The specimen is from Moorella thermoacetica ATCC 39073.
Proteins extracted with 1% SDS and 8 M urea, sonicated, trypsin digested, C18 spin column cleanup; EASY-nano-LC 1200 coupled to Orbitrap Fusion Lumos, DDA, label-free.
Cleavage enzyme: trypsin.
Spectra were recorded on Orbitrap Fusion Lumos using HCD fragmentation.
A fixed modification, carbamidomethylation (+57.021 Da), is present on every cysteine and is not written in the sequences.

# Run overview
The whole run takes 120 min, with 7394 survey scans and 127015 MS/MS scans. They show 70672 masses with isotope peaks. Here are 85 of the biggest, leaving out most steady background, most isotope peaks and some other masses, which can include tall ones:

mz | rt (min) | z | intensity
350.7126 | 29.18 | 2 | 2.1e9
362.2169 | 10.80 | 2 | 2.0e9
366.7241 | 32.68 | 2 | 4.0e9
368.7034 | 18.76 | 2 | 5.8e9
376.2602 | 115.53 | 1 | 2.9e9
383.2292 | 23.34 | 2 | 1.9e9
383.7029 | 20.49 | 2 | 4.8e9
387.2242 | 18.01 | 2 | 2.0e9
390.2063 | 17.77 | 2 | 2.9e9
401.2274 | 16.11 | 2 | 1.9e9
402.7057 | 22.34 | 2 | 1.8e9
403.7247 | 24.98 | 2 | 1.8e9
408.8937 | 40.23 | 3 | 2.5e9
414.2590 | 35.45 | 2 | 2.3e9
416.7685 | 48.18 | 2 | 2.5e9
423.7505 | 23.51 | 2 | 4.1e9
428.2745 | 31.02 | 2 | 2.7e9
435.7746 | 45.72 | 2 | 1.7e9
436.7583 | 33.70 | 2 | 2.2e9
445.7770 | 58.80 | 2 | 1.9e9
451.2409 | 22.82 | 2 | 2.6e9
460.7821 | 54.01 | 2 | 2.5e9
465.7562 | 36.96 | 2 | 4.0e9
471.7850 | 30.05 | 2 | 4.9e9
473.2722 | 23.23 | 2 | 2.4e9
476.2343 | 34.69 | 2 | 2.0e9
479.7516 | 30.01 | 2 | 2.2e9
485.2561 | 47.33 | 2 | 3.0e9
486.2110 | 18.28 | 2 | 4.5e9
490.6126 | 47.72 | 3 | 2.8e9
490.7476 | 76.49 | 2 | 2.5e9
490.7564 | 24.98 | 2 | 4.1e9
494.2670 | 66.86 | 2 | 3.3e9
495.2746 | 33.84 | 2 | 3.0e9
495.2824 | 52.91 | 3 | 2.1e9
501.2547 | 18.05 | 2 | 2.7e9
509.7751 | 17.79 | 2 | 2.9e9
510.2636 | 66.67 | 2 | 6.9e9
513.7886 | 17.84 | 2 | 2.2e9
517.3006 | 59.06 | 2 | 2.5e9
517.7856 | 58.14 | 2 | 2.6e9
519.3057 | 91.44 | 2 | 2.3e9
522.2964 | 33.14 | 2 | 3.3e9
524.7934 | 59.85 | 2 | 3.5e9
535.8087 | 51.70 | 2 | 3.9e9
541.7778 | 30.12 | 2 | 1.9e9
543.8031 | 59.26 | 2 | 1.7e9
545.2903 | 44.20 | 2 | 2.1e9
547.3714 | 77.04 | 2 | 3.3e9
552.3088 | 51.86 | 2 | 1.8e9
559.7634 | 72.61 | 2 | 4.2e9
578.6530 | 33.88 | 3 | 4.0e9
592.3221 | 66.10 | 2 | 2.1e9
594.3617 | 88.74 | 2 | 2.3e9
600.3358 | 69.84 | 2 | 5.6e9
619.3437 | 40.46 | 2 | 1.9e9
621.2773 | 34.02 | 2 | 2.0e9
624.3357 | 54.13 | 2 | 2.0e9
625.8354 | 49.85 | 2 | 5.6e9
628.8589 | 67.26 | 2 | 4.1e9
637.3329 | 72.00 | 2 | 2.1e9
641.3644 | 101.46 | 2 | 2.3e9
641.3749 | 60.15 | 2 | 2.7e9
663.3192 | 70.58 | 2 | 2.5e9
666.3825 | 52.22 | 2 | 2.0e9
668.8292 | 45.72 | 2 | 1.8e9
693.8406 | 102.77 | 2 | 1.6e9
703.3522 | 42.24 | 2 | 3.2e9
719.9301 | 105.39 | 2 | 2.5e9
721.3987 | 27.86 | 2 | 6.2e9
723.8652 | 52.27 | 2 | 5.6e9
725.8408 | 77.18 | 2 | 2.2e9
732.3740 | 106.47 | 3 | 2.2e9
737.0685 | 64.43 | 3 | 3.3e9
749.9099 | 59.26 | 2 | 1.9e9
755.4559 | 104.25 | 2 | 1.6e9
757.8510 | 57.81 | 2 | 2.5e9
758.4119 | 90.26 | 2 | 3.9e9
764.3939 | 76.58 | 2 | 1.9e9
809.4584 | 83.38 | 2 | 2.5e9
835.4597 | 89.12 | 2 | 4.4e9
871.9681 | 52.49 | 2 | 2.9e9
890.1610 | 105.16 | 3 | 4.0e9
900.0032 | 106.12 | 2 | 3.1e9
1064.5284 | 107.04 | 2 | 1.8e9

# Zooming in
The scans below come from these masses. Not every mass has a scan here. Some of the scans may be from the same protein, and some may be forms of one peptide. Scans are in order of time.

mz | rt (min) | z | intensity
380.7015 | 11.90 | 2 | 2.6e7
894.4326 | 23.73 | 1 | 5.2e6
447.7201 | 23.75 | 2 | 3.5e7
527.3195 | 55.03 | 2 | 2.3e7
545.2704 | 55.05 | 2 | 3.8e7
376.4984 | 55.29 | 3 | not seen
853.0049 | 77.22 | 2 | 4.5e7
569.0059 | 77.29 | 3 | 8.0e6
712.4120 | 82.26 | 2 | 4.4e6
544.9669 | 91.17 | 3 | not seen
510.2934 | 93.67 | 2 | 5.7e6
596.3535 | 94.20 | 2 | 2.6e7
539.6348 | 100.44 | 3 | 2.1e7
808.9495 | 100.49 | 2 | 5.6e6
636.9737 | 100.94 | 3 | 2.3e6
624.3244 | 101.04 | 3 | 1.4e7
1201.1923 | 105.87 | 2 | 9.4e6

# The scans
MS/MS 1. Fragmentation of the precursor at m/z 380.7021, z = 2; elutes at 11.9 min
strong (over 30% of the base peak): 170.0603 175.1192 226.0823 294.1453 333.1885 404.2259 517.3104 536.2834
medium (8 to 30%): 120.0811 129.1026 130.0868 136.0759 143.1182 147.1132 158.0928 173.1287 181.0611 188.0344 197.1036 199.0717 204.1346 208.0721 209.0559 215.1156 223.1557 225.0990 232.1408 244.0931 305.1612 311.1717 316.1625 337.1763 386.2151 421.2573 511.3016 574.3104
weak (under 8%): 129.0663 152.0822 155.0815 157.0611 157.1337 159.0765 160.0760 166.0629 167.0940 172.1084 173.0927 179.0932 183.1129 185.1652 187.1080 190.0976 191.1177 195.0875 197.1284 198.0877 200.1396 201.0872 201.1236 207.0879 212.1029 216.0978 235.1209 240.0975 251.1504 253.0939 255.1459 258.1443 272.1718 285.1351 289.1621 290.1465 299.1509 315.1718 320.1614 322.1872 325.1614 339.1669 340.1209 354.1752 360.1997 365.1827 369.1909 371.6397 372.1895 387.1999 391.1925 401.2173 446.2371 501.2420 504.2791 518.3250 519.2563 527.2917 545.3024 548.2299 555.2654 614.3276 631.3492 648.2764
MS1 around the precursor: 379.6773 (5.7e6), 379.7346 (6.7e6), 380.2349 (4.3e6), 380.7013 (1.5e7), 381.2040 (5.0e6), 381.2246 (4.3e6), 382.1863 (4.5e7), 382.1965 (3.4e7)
Annotated peaks: 404.2259 = y4 | 333.1885 = y3 | 175.1192 = y1 | 517.3104 = y5 | 226.0823 = b2-H2O | 232.1408 = y2 | 158.0928 = y1-NH3 | 244.0931 = b2 | 386.2151 = y4-H2O | 316.1625 = y3-NH3 | 215.1156 = y2-NH3 | 339.1669 = b3-H2O | 631.3492 = y6 | 173.0927 = AT internal | 216.0978 = a2 | 387.1999 = y4-NH3 | 155.0815 = AT-H2O internal | 614.3276 = y6-NH3 | 372.1895 = parent-NH3++ | 159.0765 = TG internal
Top hit: ENLATGR
How sure: near certain
From: Cobalt-factor II C20-methyltransferase (Moth_1091, Q2RJI4)

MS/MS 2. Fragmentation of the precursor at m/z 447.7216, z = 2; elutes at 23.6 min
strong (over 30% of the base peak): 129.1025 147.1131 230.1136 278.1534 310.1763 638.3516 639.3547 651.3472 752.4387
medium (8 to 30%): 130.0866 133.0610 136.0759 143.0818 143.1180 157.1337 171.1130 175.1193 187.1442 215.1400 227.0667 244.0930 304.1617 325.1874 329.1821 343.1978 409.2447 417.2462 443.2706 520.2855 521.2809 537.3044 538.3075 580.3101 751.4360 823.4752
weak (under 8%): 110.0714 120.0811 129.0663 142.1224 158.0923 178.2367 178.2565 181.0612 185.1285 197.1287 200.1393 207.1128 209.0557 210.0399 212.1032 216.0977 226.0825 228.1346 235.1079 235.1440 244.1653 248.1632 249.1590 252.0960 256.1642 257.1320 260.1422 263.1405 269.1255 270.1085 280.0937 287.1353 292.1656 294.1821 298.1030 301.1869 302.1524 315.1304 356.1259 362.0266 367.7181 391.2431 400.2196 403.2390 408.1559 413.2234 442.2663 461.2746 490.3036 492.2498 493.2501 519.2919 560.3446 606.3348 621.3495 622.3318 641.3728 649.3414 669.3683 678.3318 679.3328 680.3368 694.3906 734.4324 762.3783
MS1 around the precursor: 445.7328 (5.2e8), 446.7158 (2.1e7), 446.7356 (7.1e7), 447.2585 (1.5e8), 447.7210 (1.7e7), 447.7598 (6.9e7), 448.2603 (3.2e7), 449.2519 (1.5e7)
Annotated peaks: 651.3472 = y5 | 580.3101 = y4 | 244.0930 = b2 | 175.1193 = y1 | 417.2462 = y3 | 136.0759 = Imm-Y | 227.0667 = b2-NH3 | 304.1617 = y2 | 762.3783 = y6-NH3 | 226.0825 = b2-H2O | 400.2196 = y3-NH3 | 315.1304 = b3 | 287.1353 = a3 | 216.0977 = a2 | 298.1030 = b3-NH3 | 158.0923 = y1-NH3
Top hit: DQAYLER
How sure: near certain
From: Cobalt-factor II C20-methyltransferase (Moth_1091, Q2RJI4)
Further peaks fit a co-eluting peptide: AAITQVYK (2+, m/z 447.26): 143.0818 = b2 | 147.1131 = y1 | 256.1642 = b3 | 310.1763 = y2 | 409.2447 = y3 | 537.3044 = y4 | 638.3516 = y5 | 751.4360 = y6

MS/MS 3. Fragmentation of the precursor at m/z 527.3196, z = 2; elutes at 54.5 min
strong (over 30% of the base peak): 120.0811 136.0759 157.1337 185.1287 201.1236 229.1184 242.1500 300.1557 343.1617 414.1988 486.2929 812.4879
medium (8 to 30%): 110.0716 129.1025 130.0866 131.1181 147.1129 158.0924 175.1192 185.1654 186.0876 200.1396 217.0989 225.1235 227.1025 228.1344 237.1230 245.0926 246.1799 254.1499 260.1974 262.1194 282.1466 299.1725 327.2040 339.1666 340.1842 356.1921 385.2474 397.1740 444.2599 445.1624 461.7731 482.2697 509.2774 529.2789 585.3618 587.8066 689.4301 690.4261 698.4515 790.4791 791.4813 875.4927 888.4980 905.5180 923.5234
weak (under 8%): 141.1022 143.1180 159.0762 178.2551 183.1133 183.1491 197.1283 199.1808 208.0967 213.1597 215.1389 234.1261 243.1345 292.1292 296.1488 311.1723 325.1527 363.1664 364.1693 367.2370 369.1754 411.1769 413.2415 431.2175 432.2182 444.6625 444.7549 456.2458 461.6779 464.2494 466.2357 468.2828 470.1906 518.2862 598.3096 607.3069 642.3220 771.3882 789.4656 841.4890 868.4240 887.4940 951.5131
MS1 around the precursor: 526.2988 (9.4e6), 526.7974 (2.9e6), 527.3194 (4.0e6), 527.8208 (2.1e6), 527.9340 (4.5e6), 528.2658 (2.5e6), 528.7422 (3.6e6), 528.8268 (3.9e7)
Annotated peaks: 486.2929 = y4 | 812.4879 = y7 | 242.1500 = b2 | 585.3618 = y5 | 147.1129 = y1 | 260.1974 = y2 | 129.1025 = y1-H2O | 225.1235 = b2-NH3 | 356.1921 = b3 | 923.5234 = y8-NH3 | 130.0866 = y1-NH3 | 461.7731 = y8-H2O++ | 698.4515 = y6 | 340.1842 = PEL internal | 339.1666 = b3-NH3 | 327.2040 = NIV internal | 468.2828 = y4-H2O
Top hit: LQNIVPELK
How sure: near certain
From: Cobalt-factor II C20-methyltransferase (Moth_1091, Q2RJI4)

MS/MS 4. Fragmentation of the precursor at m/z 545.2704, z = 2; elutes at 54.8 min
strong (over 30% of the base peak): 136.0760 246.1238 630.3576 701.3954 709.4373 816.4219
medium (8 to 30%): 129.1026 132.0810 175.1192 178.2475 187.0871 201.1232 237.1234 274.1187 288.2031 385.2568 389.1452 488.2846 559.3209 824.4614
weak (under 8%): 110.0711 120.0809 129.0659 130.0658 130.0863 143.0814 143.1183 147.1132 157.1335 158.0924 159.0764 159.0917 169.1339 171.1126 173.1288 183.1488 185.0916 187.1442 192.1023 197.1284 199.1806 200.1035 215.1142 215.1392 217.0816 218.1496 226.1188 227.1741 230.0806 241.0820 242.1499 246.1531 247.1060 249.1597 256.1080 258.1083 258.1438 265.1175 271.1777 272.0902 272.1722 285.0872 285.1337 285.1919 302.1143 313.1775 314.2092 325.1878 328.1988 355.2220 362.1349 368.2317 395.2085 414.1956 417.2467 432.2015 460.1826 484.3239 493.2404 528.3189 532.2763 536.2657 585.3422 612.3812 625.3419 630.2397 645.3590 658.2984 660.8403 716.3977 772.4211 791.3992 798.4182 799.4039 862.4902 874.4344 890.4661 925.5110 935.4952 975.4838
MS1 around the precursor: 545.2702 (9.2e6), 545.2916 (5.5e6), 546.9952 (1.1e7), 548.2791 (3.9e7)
Annotated peaks: 816.4219 = y8 | 246.1238 = a2 | 701.3954 = y7 | 630.3576 = y6 | 274.1187 = b2 | 559.3209 = y5 | 389.1452 = b3 | 175.1192 = y1 | 288.2031 = y2 | 488.2846 = y4 | 417.2467 = y3 | 159.0917 = Imm-W | 258.1083 = DAA internal | 302.1143 = WD internal | 460.1826 = b4 | 158.0924 = y1-NH3 | 143.0814 = AA internal | 798.4182 = y8-H2O | 493.2404 = y9-NH3++ | 271.1777 = y2-NH3 | 536.2657 = parent-H2O++ | 256.1080 = b2-H2O
Top hit: SWDAAAAELR
How sure: near certain
From: Cobalt-factor II C20-methyltransferase (Moth_1091, Q2RJI4)

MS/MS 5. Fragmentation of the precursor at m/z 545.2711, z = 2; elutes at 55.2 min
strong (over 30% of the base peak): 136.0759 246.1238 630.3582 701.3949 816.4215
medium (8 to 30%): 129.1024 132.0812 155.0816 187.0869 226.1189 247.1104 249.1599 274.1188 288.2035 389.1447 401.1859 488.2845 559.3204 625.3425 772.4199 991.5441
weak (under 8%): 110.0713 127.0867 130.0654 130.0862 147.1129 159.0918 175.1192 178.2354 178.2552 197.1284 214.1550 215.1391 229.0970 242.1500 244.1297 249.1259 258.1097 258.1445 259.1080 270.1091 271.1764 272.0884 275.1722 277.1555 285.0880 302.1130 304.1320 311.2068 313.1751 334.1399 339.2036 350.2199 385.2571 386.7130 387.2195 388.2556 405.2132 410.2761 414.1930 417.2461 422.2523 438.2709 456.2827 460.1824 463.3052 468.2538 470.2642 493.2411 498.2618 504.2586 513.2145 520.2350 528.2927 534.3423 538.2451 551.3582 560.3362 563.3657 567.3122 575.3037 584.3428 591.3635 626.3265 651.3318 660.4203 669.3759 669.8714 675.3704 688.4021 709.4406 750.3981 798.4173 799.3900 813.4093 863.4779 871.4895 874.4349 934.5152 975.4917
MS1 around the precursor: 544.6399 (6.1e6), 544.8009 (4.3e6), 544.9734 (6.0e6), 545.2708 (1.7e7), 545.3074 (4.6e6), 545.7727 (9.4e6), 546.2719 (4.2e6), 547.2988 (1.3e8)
The same precursor as scan 4 and at about the same time. The peaks in common include scan 4's y1, y2, y3, y4, y5, y6, y7 and y8.
Annotated peaks: 816.4215 = y8 | 246.1238 = a2 | 701.3949 = y7 | 630.3582 = y6 | 559.3204 = y5 | 274.1188 = b2 | 389.1447 = b3 | 288.2035 = y2 | 488.2845 = y4 | 175.1192 = y1 | 302.1130 = WD internal | 460.1824 = b4 | 159.0918 = Imm-W | 417.2461 = y3 | 493.2411 = y9-NH3++ | 271.1764 = y2-NH3 | 798.4173 = y8-H2O | 513.2145 = b5-H2O | 799.3900 = y8-NH3 | 258.1097 = DAA internal
Top hit: SWDAAAAELR
How sure: near certain
From: Cobalt-factor II C20-methyltransferase (Moth_1091, Q2RJI4)
Further peaks fit a co-eluting peptide: YLQLDKVPDTALQK (3+, m/z 544.64): 147.1129 = y1 | 275.1722 = y2 | 277.1555 = b2 | 388.2556 = y3 | 405.2132 = b3 | 675.3704 = y6 | 772.4199 = y7 | 871.4895 = y8

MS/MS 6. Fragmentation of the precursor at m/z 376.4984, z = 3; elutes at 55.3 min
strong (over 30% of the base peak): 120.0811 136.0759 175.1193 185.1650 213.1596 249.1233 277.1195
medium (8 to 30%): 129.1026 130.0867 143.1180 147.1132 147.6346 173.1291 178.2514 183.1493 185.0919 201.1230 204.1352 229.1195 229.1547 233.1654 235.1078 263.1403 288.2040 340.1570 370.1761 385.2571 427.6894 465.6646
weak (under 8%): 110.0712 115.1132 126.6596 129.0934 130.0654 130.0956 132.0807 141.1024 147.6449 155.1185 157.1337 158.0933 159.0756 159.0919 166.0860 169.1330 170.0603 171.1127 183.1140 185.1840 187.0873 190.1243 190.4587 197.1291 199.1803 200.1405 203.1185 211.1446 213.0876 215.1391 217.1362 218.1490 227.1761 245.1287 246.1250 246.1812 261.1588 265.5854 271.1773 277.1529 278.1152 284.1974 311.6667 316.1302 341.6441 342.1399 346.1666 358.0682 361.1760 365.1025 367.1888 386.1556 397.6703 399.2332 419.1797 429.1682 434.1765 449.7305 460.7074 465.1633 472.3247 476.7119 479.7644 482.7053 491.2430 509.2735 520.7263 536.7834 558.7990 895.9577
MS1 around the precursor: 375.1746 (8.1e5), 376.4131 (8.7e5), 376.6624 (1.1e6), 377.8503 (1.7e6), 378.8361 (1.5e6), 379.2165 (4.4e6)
Annotated peaks: 175.1193 = y1 | 370.1761 = y7++ | 288.2040 = y2 | 427.6894 = y8++ | 158.0933 = y1-NH3 | 159.0919 = Imm-W | 419.1797 = y8-NH3++ | 271.1773 = y2-NH3 | 246.1250 = a2 | 520.7263 = y9++
Top hit: SWDAAAAELR and a calcium ion in place of two protons (+37.947 Da), position not fixed by the fragments
How sure: toss-up
From: Cobalt-factor II C20-methyltransferase (Moth_1091, Q2RJI4), if the peptide is right

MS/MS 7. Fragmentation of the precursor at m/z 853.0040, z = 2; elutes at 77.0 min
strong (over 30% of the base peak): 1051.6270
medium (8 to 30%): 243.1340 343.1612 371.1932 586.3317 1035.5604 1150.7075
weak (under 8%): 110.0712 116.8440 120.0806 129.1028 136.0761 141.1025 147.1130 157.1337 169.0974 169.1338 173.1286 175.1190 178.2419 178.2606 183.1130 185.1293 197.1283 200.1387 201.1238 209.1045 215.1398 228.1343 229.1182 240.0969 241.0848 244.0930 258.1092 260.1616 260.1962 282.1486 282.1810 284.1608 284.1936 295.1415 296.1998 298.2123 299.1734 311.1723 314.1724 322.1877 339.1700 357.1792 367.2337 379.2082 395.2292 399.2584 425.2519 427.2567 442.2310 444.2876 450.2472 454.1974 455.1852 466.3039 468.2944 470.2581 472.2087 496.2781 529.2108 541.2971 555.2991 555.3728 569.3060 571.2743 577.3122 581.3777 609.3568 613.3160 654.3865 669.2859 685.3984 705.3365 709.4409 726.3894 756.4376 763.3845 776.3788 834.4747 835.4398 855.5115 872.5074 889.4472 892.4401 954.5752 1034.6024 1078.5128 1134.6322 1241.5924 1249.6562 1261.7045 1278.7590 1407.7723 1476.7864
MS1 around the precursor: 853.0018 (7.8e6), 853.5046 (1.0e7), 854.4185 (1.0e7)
Annotated peaks: 1051.6270 = y10 | 586.3317 = y5 | 243.1340 = LE internal | 371.1932 = LEQ internal | 1150.7075 = y11 | 756.4376 = y7 | 175.1190 = y1 | 298.2123 = b3 | 185.1293 = b2 | 367.2337 = PVVA internal | 855.5115 = y8 | 157.1337 = a2 | 1278.7590 = y12 | 569.3060 = y5-NH3 | 200.1387 = QV-CO internal | 228.1343 = QV internal | 654.3865 = b6 | 427.2567 = b4 | 258.1092 = EQ internal | 215.1398 = LE-CO internal | 284.1608 = PVS internal | 685.3984 = y6 | 169.1338 = VP-CO internal | 339.1700 = EQV-H2O internal | 197.1283 = VP internal | 466.3039 = PVVAV internal | 240.0969 = EQ-H2O internal | 1034.6024 = y10-NH3 | 470.2581 = LEQV internal | 954.5752 = y9 | 296.1998 = VPV internal | 357.1792 = EQV internal | 399.2584 = a4
Top hit: AILEQVPVVAVPVSQR
How sure: near certain
From: Cobalt-factor II C20-methyltransferase (Moth_1091, Q2RJI4)

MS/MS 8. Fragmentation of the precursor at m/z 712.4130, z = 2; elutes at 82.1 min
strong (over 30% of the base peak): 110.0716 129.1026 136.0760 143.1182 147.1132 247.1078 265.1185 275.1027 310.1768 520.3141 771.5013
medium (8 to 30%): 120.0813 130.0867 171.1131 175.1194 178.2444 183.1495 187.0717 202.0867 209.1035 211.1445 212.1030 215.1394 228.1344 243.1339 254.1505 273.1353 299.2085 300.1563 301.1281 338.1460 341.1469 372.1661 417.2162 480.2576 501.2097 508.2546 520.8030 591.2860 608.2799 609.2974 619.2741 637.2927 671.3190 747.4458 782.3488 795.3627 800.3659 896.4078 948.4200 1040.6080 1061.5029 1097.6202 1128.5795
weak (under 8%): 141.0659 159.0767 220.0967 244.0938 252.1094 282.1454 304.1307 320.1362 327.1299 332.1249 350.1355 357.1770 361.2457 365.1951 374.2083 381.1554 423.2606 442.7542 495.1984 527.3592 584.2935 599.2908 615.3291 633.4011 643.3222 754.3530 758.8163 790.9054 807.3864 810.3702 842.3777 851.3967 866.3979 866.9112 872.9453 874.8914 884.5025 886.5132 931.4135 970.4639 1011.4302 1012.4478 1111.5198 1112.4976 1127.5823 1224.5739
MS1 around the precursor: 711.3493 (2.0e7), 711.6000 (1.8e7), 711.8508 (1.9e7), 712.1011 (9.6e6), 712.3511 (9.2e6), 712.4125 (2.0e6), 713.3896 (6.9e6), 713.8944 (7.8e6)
Annotated peaks: 143.1182 = a2 | 129.1026 = y1-H2O | 147.1132 = y1 | 771.5013 = y7 | 171.1131 = b2 | 1097.6202 = y11 | 228.1344 = b3 | 130.0867 = y1-NH3 | 1040.6080 = y10 | 520.8030 = y10++ | 361.2457 = y3
Top hit: GLGVGPGDPSLLTLK
How sure: near certain
From: Cobalt-factor II C20-methyltransferase (Moth_1091, Q2RJI4)

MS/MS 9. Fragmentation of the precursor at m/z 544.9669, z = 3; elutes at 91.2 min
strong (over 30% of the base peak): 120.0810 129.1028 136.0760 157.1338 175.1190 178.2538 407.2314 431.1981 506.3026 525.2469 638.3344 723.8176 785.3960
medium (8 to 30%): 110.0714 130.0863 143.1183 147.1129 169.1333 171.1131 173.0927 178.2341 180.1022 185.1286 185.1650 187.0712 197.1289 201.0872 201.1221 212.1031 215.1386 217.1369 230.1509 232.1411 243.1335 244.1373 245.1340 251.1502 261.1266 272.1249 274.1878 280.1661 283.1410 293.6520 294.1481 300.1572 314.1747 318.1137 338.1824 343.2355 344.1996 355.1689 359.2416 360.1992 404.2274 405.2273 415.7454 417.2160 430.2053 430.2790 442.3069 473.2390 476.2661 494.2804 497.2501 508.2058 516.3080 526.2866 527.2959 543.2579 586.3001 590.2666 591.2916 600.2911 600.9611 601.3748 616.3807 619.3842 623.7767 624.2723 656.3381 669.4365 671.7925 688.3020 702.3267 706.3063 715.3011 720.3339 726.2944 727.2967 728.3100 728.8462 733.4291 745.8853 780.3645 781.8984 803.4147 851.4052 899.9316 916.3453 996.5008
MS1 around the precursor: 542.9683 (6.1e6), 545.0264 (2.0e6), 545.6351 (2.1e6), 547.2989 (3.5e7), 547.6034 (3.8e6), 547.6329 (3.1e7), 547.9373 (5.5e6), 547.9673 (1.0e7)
Annotated peaks: 120.0810 = Imm-F | 785.3960 = b6-H2O | 407.2314 = y3 | 638.3344 = b5-H2O | 129.1028 = y1-H2O | 506.3026 = y4 | 525.2469 = b4-H2O | 136.0760 = Imm-Y | 803.4147 = b6 | 294.1481 = y2 | 110.0714 = Imm-H | 656.3381 = b5 | 527.2959 = YLHL internal | 343.2355 = y3-CH4SO | 147.1129 = y1 | 415.7454 = y7++ | 996.5008 = b8-H2O | 619.3842 = y5 | 543.2579 = b4 | 733.4291 = y6 | 230.1509 = y2-CH4SO | 130.0863 = y1-NH3
Top hit: EYLHLFPNLVLM(ox)K
How sure: near certain
From: Cobalt-factor II C20-methyltransferase (Moth_1091, Q2RJI4)

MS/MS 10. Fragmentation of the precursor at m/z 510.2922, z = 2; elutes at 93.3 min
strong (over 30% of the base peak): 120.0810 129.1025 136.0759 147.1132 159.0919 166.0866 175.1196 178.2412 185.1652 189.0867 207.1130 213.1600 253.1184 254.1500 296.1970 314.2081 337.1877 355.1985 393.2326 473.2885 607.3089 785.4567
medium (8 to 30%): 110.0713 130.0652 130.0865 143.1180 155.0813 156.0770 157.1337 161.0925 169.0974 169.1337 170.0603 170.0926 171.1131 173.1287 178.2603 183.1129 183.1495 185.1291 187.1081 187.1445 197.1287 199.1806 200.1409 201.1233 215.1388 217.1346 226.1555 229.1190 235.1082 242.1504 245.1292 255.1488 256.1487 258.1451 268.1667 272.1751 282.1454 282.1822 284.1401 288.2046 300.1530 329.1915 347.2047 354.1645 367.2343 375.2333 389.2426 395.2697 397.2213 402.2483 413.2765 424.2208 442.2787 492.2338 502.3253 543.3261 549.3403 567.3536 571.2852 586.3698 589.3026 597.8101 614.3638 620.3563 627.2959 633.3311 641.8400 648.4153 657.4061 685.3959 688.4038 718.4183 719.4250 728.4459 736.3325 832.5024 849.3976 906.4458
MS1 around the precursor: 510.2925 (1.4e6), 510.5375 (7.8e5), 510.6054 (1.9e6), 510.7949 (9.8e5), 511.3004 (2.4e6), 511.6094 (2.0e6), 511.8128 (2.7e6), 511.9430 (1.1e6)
Annotated peaks: 607.3089 = y6 | 185.1652 = a2 | 296.1970 = b3-H2O | 166.0866 = y1 | 253.1184 = y2 | 120.0810 = Imm-F | 213.1600 = b2 | 254.1500 = VPG internal | 314.2081 = b3 | 355.1985 = TVPG internal | 395.2697 = b4-H2O | 567.3536 = b6 | 549.3403 = b6-H2O | 235.1082 = y2-H2O | 258.1451 = GVT internal | 354.1645 = y3 | 413.2765 = b4 | 589.3026 = y6-H2O | 648.4153 = b7-H2O
Top hit: IVTVPGVTSF
How sure: near certain
From: Cobalt-factor II C20-methyltransferase (Moth_1091, Q2RJI4)

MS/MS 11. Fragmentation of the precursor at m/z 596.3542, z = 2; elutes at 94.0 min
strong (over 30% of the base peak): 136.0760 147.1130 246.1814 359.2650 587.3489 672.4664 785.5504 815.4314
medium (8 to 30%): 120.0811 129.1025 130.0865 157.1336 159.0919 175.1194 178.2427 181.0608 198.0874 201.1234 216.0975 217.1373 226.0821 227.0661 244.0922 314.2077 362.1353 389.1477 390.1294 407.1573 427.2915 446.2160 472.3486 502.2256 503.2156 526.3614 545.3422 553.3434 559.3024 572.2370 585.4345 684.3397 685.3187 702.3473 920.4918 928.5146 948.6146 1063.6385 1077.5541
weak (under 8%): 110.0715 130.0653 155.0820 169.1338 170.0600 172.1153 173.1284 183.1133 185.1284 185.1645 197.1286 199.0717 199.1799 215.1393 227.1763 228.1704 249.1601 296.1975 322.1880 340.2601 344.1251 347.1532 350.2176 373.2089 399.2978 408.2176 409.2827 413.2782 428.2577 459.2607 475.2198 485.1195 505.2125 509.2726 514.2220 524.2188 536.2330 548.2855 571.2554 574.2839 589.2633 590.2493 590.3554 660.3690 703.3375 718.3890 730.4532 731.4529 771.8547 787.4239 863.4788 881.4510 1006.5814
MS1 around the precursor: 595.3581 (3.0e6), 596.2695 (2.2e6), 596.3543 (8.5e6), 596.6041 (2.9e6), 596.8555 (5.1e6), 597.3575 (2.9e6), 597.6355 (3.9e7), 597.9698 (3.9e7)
Annotated peaks: 672.4664 = y6 | 587.3489 = parent-H2O++ | 136.0760 = Imm-Y | 815.4314 = b7-H2O | 785.5504 = y7 | 246.1814 = y2 | 147.1130 = y1 | 359.2650 = y3 | 948.6146 = y8 | 702.3473 = b6-H2O | 427.2915 = LSLI internal | 314.2077 = LSL internal | 244.0922 = b2 | 585.4345 = y5 | 928.5146 = b8-H2O | 472.3486 = y4 | 226.0821 = b2-H2O | 129.1025 = y1-H2O | 130.0865 = y1-NH3 | 407.1573 = b3 | 1063.6385 = y9 | 390.1294 = b3-NH3 | 227.0661 = b2-NH3 | 201.1234 = LS internal | 503.2156 = b4-NH3 | 389.1477 = b3-H2O | 502.2256 = b4-H2O | 216.0975 = a2 | 589.2633 = b5-H2O | 227.1763 = LI internal | 590.2493 = b5-NH3 | 296.1975 = LSL-H2O internal | 340.2601 = LII internal | 173.1284 = LS-CO internal | 703.3375 = b6-NH3 | 183.1133 = LS-H2O internal | 199.1799 = LI-CO internal | 228.1704 = y2-H2O
Top hit: QDYLSLIIVK
How sure: near certain
From: Cobalt-factor II C20-methyltransferase (Moth_1091, Q2RJI4)

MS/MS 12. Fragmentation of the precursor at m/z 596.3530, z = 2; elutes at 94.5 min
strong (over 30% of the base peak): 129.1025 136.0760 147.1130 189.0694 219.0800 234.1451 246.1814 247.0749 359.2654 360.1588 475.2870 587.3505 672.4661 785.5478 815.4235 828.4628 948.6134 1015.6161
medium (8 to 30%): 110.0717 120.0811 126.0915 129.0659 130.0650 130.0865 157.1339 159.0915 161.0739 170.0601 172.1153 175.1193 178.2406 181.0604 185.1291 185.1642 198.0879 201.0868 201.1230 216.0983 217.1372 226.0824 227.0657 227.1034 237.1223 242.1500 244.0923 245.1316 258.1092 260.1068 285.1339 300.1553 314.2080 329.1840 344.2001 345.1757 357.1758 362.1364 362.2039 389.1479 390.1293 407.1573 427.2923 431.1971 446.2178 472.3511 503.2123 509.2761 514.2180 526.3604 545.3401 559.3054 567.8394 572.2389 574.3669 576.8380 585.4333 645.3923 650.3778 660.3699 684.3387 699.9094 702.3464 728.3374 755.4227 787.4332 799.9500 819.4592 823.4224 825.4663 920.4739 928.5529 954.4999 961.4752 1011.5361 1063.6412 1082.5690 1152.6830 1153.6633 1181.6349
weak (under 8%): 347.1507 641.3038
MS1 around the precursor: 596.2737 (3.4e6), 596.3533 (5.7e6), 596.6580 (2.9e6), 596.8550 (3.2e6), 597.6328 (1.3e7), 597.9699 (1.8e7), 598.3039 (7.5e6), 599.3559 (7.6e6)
The same precursor as scan 11 and at about the same time. Shared peaks include that scan's y2, y3, y4, y5, y6, y7, y8 and y9.
Annotated peaks: 672.4661 = y6 | 136.0760 = Imm-Y | 587.3505 = parent-H2O++ | 147.1130 = y1 | 246.1814 = y2 | 815.4235 = b7-H2O | 785.5478 = y7 | 359.2654 = y3 | 948.6134 = y8 | 129.1025 = y1-H2O | 314.2080 = LSL internal | 702.3464 = b6-H2O | 427.2923 = LSLI internal | 130.0865 = y1-NH3 | 244.0923 = b2 | 226.0824 = b2-H2O | 407.1573 = b3 | 472.3511 = y4 | 389.1479 = b3-H2O | 585.4333 = y5 | 1063.6412 = y9 | 390.1293 = b3-NH3 | 216.0983 = a2 | 227.0657 = b2-NH3 | 503.2123 = b4-NH3
Top hit: QDYLSLIIVK
How sure: near certain
From: Cobalt-factor II C20-methyltransferase (Moth_1091, Q2RJI4)

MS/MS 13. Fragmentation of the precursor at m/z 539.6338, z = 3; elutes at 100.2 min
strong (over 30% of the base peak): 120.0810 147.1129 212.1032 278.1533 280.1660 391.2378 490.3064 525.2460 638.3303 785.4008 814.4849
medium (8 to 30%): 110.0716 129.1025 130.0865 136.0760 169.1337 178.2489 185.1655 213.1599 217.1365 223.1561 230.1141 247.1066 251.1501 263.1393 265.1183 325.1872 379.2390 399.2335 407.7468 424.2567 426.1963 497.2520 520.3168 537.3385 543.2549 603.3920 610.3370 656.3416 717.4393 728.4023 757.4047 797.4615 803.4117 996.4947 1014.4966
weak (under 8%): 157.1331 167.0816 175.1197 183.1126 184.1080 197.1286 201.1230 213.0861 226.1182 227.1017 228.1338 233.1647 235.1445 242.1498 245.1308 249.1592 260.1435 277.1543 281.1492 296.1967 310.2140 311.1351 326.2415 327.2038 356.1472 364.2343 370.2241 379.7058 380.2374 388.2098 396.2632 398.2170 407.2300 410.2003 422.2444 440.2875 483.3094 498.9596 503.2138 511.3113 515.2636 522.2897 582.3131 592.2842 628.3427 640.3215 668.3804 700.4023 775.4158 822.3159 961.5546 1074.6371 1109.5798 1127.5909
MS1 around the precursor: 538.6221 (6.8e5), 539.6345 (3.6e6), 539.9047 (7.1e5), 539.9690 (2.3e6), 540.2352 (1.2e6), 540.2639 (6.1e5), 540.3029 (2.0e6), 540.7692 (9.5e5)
Relative to scan 9, the neutral mass is about 16.00 Da lighter. Recurring here: scan 9's b4, b5, b6 and y1. Shifted by that mass: scan 9's y2 to 278.1533, y3 to 391.2378, y4 to 490.3064, y5 to 603.3920, y6 to 717.4393.
Annotated peaks: 638.3303 = b5-H2O | 785.4008 = b6-H2O | 525.2460 = b4-H2O | 391.2378 = y3 | 120.0810 = Imm-F | 278.1533 = y2 | 490.3064 = y4 | 147.1129 = y1 | 814.4849 = y7 | 212.1032 = PN internal | 996.4947 = b8-H2O | 603.3920 = y5 | 717.4393 = y6 | 407.7468 = y7++ | 803.4117 = b6 | 251.1501 = LH internal | 129.1025 = y1-H2O | 130.0865 = y1-NH3 | 136.0760 = Imm-Y | 656.3416 = b5 | 110.0716 = Imm-H | 797.4615 = y7-NH3 | 213.1599 = LV internal | 543.2549 = b4 | 325.1872 = PNL internal | 399.2335 = y7-NH3++ | 265.1183 = a2 | 424.2567 = PNLV internal | 185.1655 = LV-CO internal | 223.1561 = LH-CO internal | 537.3385 = PNLVL internal | 1014.4966 = b8 | 326.2415 = LVL internal | 628.3427 = a5 | 327.2038 = NLV internal | 364.2343 = LHL internal | 1109.5798 = b9-H2O | 228.1338 = NL internal | 961.5546 = y8 | 700.4023 = y6-NH3 | 515.2636 = a4 | 398.2170 = HLF internal | 775.4158 = a6 | 245.1308 = FP internal | 277.1543 = YL internal | 260.1435 = y2-H2O | 184.1080 = PN-CO internal | 668.3804 = PNLVLM internal | 1074.6371 = y9 | 249.1592 = YL-CO internal | 440.2875 = NLVL internal | 1127.5909 = b9
Top hit: EYLHLFPNLVLMK
How sure: near certain
From: Cobalt-factor II C20-methyltransferase (Moth_1091, Q2RJI4)

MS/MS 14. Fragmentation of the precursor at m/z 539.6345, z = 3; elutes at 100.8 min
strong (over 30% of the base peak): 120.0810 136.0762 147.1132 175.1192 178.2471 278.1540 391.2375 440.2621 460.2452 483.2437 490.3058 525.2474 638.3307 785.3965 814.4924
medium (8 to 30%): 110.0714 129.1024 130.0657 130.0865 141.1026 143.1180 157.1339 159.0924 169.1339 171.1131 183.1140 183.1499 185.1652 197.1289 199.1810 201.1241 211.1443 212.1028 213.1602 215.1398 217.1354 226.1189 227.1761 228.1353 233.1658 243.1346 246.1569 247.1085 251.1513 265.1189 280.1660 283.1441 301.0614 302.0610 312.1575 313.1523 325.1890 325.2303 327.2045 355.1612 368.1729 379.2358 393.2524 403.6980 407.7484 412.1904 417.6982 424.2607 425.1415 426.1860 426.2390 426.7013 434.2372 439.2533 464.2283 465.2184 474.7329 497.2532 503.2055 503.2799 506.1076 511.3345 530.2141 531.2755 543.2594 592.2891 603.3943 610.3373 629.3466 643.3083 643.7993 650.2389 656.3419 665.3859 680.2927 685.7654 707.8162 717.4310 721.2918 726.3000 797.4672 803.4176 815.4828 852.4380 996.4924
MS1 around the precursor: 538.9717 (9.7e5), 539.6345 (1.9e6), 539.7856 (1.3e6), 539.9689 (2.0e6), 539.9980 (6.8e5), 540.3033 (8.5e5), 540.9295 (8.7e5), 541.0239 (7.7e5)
The same precursor as scan 13. Shared peaks include scan 13's y1, y2, y3, y4, y5, y6, y7 and y7++.
Annotated peaks: 120.0810 = Imm-F | 785.3965 = b6-H2O | 638.3307 = b5-H2O | 525.2474 = b4-H2O | 391.2375 = y3 | 136.0762 = Imm-Y | 490.3058 = y4 | 278.1540 = y2 | 147.1132 = y1 | 814.4924 = y7 | 996.4924 = b8-H2O | 110.0714 = Imm-H | 407.7484 = y7++ | 129.1024 = y1-H2O | 603.3943 = y5 | 130.0865 = y1-NH3 | 717.4310 = y6 | 656.3419 = b5 | 325.1890 = PNL internal | 543.2594 = b4 | 803.4176 = b6 | 327.2045 = NLV internal | 797.4672 = y7-NH3 | 265.1189 = a2
Top hit: EYLHLFPNLVLMK
How sure: near certain
From: Cobalt-factor II C20-methyltransferase (Moth_1091, Q2RJI4)

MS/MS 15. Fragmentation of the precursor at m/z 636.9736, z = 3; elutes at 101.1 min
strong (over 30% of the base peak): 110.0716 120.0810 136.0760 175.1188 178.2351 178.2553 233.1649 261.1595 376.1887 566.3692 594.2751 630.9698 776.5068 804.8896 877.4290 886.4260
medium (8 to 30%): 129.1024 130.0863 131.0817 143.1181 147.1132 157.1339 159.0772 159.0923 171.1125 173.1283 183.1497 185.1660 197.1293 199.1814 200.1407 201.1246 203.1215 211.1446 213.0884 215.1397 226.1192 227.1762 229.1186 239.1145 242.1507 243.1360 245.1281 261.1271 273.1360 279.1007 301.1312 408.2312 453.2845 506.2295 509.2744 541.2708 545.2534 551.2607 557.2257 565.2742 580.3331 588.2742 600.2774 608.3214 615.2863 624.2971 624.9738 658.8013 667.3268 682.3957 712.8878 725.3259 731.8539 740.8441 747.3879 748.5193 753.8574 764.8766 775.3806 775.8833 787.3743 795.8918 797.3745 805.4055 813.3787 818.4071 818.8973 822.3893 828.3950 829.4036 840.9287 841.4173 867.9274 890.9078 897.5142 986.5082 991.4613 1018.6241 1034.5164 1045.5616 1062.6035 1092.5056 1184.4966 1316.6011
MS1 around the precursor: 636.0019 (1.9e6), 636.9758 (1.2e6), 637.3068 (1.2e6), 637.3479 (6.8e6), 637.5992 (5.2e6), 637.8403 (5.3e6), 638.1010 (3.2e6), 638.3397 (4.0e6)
Annotated peaks: nothing assigned
Top hit: no peptide assigned

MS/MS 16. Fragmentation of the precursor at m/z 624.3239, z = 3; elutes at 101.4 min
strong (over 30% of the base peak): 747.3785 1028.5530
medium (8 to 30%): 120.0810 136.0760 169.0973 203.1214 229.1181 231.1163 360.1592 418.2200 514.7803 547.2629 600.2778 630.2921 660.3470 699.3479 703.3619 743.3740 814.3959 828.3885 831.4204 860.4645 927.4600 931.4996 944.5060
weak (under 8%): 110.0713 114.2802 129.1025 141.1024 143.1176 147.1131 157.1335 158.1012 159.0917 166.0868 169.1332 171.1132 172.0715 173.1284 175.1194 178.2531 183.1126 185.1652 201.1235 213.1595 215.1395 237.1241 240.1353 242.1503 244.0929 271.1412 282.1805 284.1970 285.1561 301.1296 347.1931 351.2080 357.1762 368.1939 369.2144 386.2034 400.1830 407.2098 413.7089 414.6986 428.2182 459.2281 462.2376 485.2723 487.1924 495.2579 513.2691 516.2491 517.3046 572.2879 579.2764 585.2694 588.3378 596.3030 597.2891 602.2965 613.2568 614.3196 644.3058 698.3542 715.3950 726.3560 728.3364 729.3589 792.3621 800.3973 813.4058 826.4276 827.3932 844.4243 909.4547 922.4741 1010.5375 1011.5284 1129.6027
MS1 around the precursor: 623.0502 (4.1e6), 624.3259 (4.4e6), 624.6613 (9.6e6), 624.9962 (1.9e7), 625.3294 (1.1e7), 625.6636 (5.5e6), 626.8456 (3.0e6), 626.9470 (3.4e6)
Annotated peaks: 828.3885 = b7 | 600.2778 = b5 | 703.3619 = y7 | 699.3479 = b6 | 927.4600 = b8 | 814.3959 = y8-NH3 | 831.4204 = y8 | 944.5060 = y9 | 136.0760 = Imm-Y | 588.3378 = y6 | 487.1924 = b4 | 347.1931 = y3 | 147.1131 = y1 | 572.2879 = a5 | 517.3046 = y5 | 129.1025 = y1-H2O | 110.0713 = Imm-H | 357.1762 = LQD internal | 242.1503 = AGL internal | 301.1296 = b2 | 414.6986 = b7++ | 800.3973 = a7 | 813.4058 = y8-H2O | 284.1970 = AIV internal | 244.0929 = DAG internal | 407.2098 = y8-H2O++ | 909.4547 = b8-H2O
Top hit: HYDAIVEVLQDAGLAEK
How sure: near certain
From: Cobalt-factor II C20-methyltransferase (Moth_1091, Q2RJI4)

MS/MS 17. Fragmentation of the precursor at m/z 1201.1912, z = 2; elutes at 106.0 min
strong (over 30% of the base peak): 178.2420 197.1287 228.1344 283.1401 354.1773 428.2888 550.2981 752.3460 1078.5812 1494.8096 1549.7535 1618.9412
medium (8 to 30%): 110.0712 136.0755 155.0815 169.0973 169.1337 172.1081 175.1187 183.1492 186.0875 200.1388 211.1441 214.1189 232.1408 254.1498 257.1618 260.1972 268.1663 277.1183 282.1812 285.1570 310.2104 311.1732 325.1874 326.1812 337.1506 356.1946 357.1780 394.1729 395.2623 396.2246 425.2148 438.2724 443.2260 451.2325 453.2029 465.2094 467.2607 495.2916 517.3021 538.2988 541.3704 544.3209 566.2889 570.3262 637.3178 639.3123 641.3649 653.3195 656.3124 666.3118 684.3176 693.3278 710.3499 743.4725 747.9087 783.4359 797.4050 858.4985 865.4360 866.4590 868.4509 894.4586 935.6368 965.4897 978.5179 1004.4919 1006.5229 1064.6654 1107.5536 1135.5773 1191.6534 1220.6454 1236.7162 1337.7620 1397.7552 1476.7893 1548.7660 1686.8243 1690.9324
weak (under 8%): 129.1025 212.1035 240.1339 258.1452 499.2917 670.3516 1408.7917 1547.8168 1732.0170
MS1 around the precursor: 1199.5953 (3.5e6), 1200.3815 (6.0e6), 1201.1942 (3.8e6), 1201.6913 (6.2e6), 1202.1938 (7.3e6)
Annotated peaks: 428.2888 = y4 | 1618.9412 = y16 | 541.3704 = y5 | 783.4359 = b9 | 935.6368 = y9 | 285.1570 = b4 | 356.1946 = b5 | 214.1189 = b3 | 443.2260 = b6 | 538.2988 = b7-H2O | 260.1972 = y2 | 1236.7162 = y12 | 257.1618 = a4 | 1064.6654 = y10 | 1337.7620 = y13 | 425.2148 = b6-H2O | 653.3195 = b8-NH3 | 129.1025 = y1-H2O | 1732.0170 = y17 | 670.3516 = b8 | 1408.7917 = y14
Top hit: AAAAASLNLPLATGDEPLAIIPALK
How sure: near certain
From: Cobalt-factor II C20-methyltransferase (Moth_1091, Q2RJI4)

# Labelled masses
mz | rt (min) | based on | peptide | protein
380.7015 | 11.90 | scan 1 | ENLATGR | Cobalt-factor II C20-methyltransferase (Q2RJI4)
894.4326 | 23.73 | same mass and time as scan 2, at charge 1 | DQAYLER | Cobalt-factor II C20-methyltransferase (Q2RJI4)
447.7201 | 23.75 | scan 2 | DQAYLER | Cobalt-factor II C20-methyltransferase (Q2RJI4)
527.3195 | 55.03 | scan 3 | LQNIVPELK | Cobalt-factor II C20-methyltransferase (Q2RJI4)
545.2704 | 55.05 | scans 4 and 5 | SWDAAAAELR | Cobalt-factor II C20-methyltransferase (Q2RJI4)
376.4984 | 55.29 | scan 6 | SWDAAAAELR with a calcium ion in place of two protons (+37.947 Da); the site is not settled (only a guess) | Cobalt-factor II C20-methyltransferase (Q2RJI4), if the peptide is right
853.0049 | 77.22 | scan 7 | AILEQVPVVAVPVSQR | Cobalt-factor II C20-methyltransferase (Q2RJI4)
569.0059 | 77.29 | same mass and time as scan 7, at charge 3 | AILEQVPVVAVPVSQR | Cobalt-factor II C20-methyltransferase (Q2RJI4)
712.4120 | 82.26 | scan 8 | GLGVGPGDPSLLTLK | Cobalt-factor II C20-methyltransferase (Q2RJI4)
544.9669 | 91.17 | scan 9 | EYLHLFPNLVLM(ox)K | Cobalt-factor II C20-methyltransferase (Q2RJI4)
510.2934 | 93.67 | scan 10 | IVTVPGVTSF | Cobalt-factor II C20-methyltransferase (Q2RJI4)
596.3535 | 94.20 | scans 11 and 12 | QDYLSLIIVK | Cobalt-factor II C20-methyltransferase (Q2RJI4)
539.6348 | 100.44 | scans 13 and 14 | EYLHLFPNLVLMK | Cobalt-factor II C20-methyltransferase (Q2RJI4)
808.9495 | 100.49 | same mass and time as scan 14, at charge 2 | EYLHLFPNLVLMK | Cobalt-factor II C20-methyltransferase (Q2RJI4)
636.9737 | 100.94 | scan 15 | unlabelled | -
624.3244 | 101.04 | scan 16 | HYDAIVEVLQDAGLAEK | Cobalt-factor II C20-methyltransferase (Q2RJI4)
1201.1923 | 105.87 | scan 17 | AAAAASLNLPLATGDEPLAIIPALK | Cobalt-factor II C20-methyltransferase (Q2RJI4)

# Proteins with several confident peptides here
- Scans 1, 2, 3, 4, 5, 7, 8, 9, 10, 11, 12, 13, 14, 16 and 17: 11 peptides of Cobalt-factor II C20-methyltransferase (Moth_1091, Q2RJI4). These scans cover residues 7-21, 24-39, 69-92, 115-158, 165-177, 181-197 and 223-232 of its 237 residues. Scan 6 may belong here too.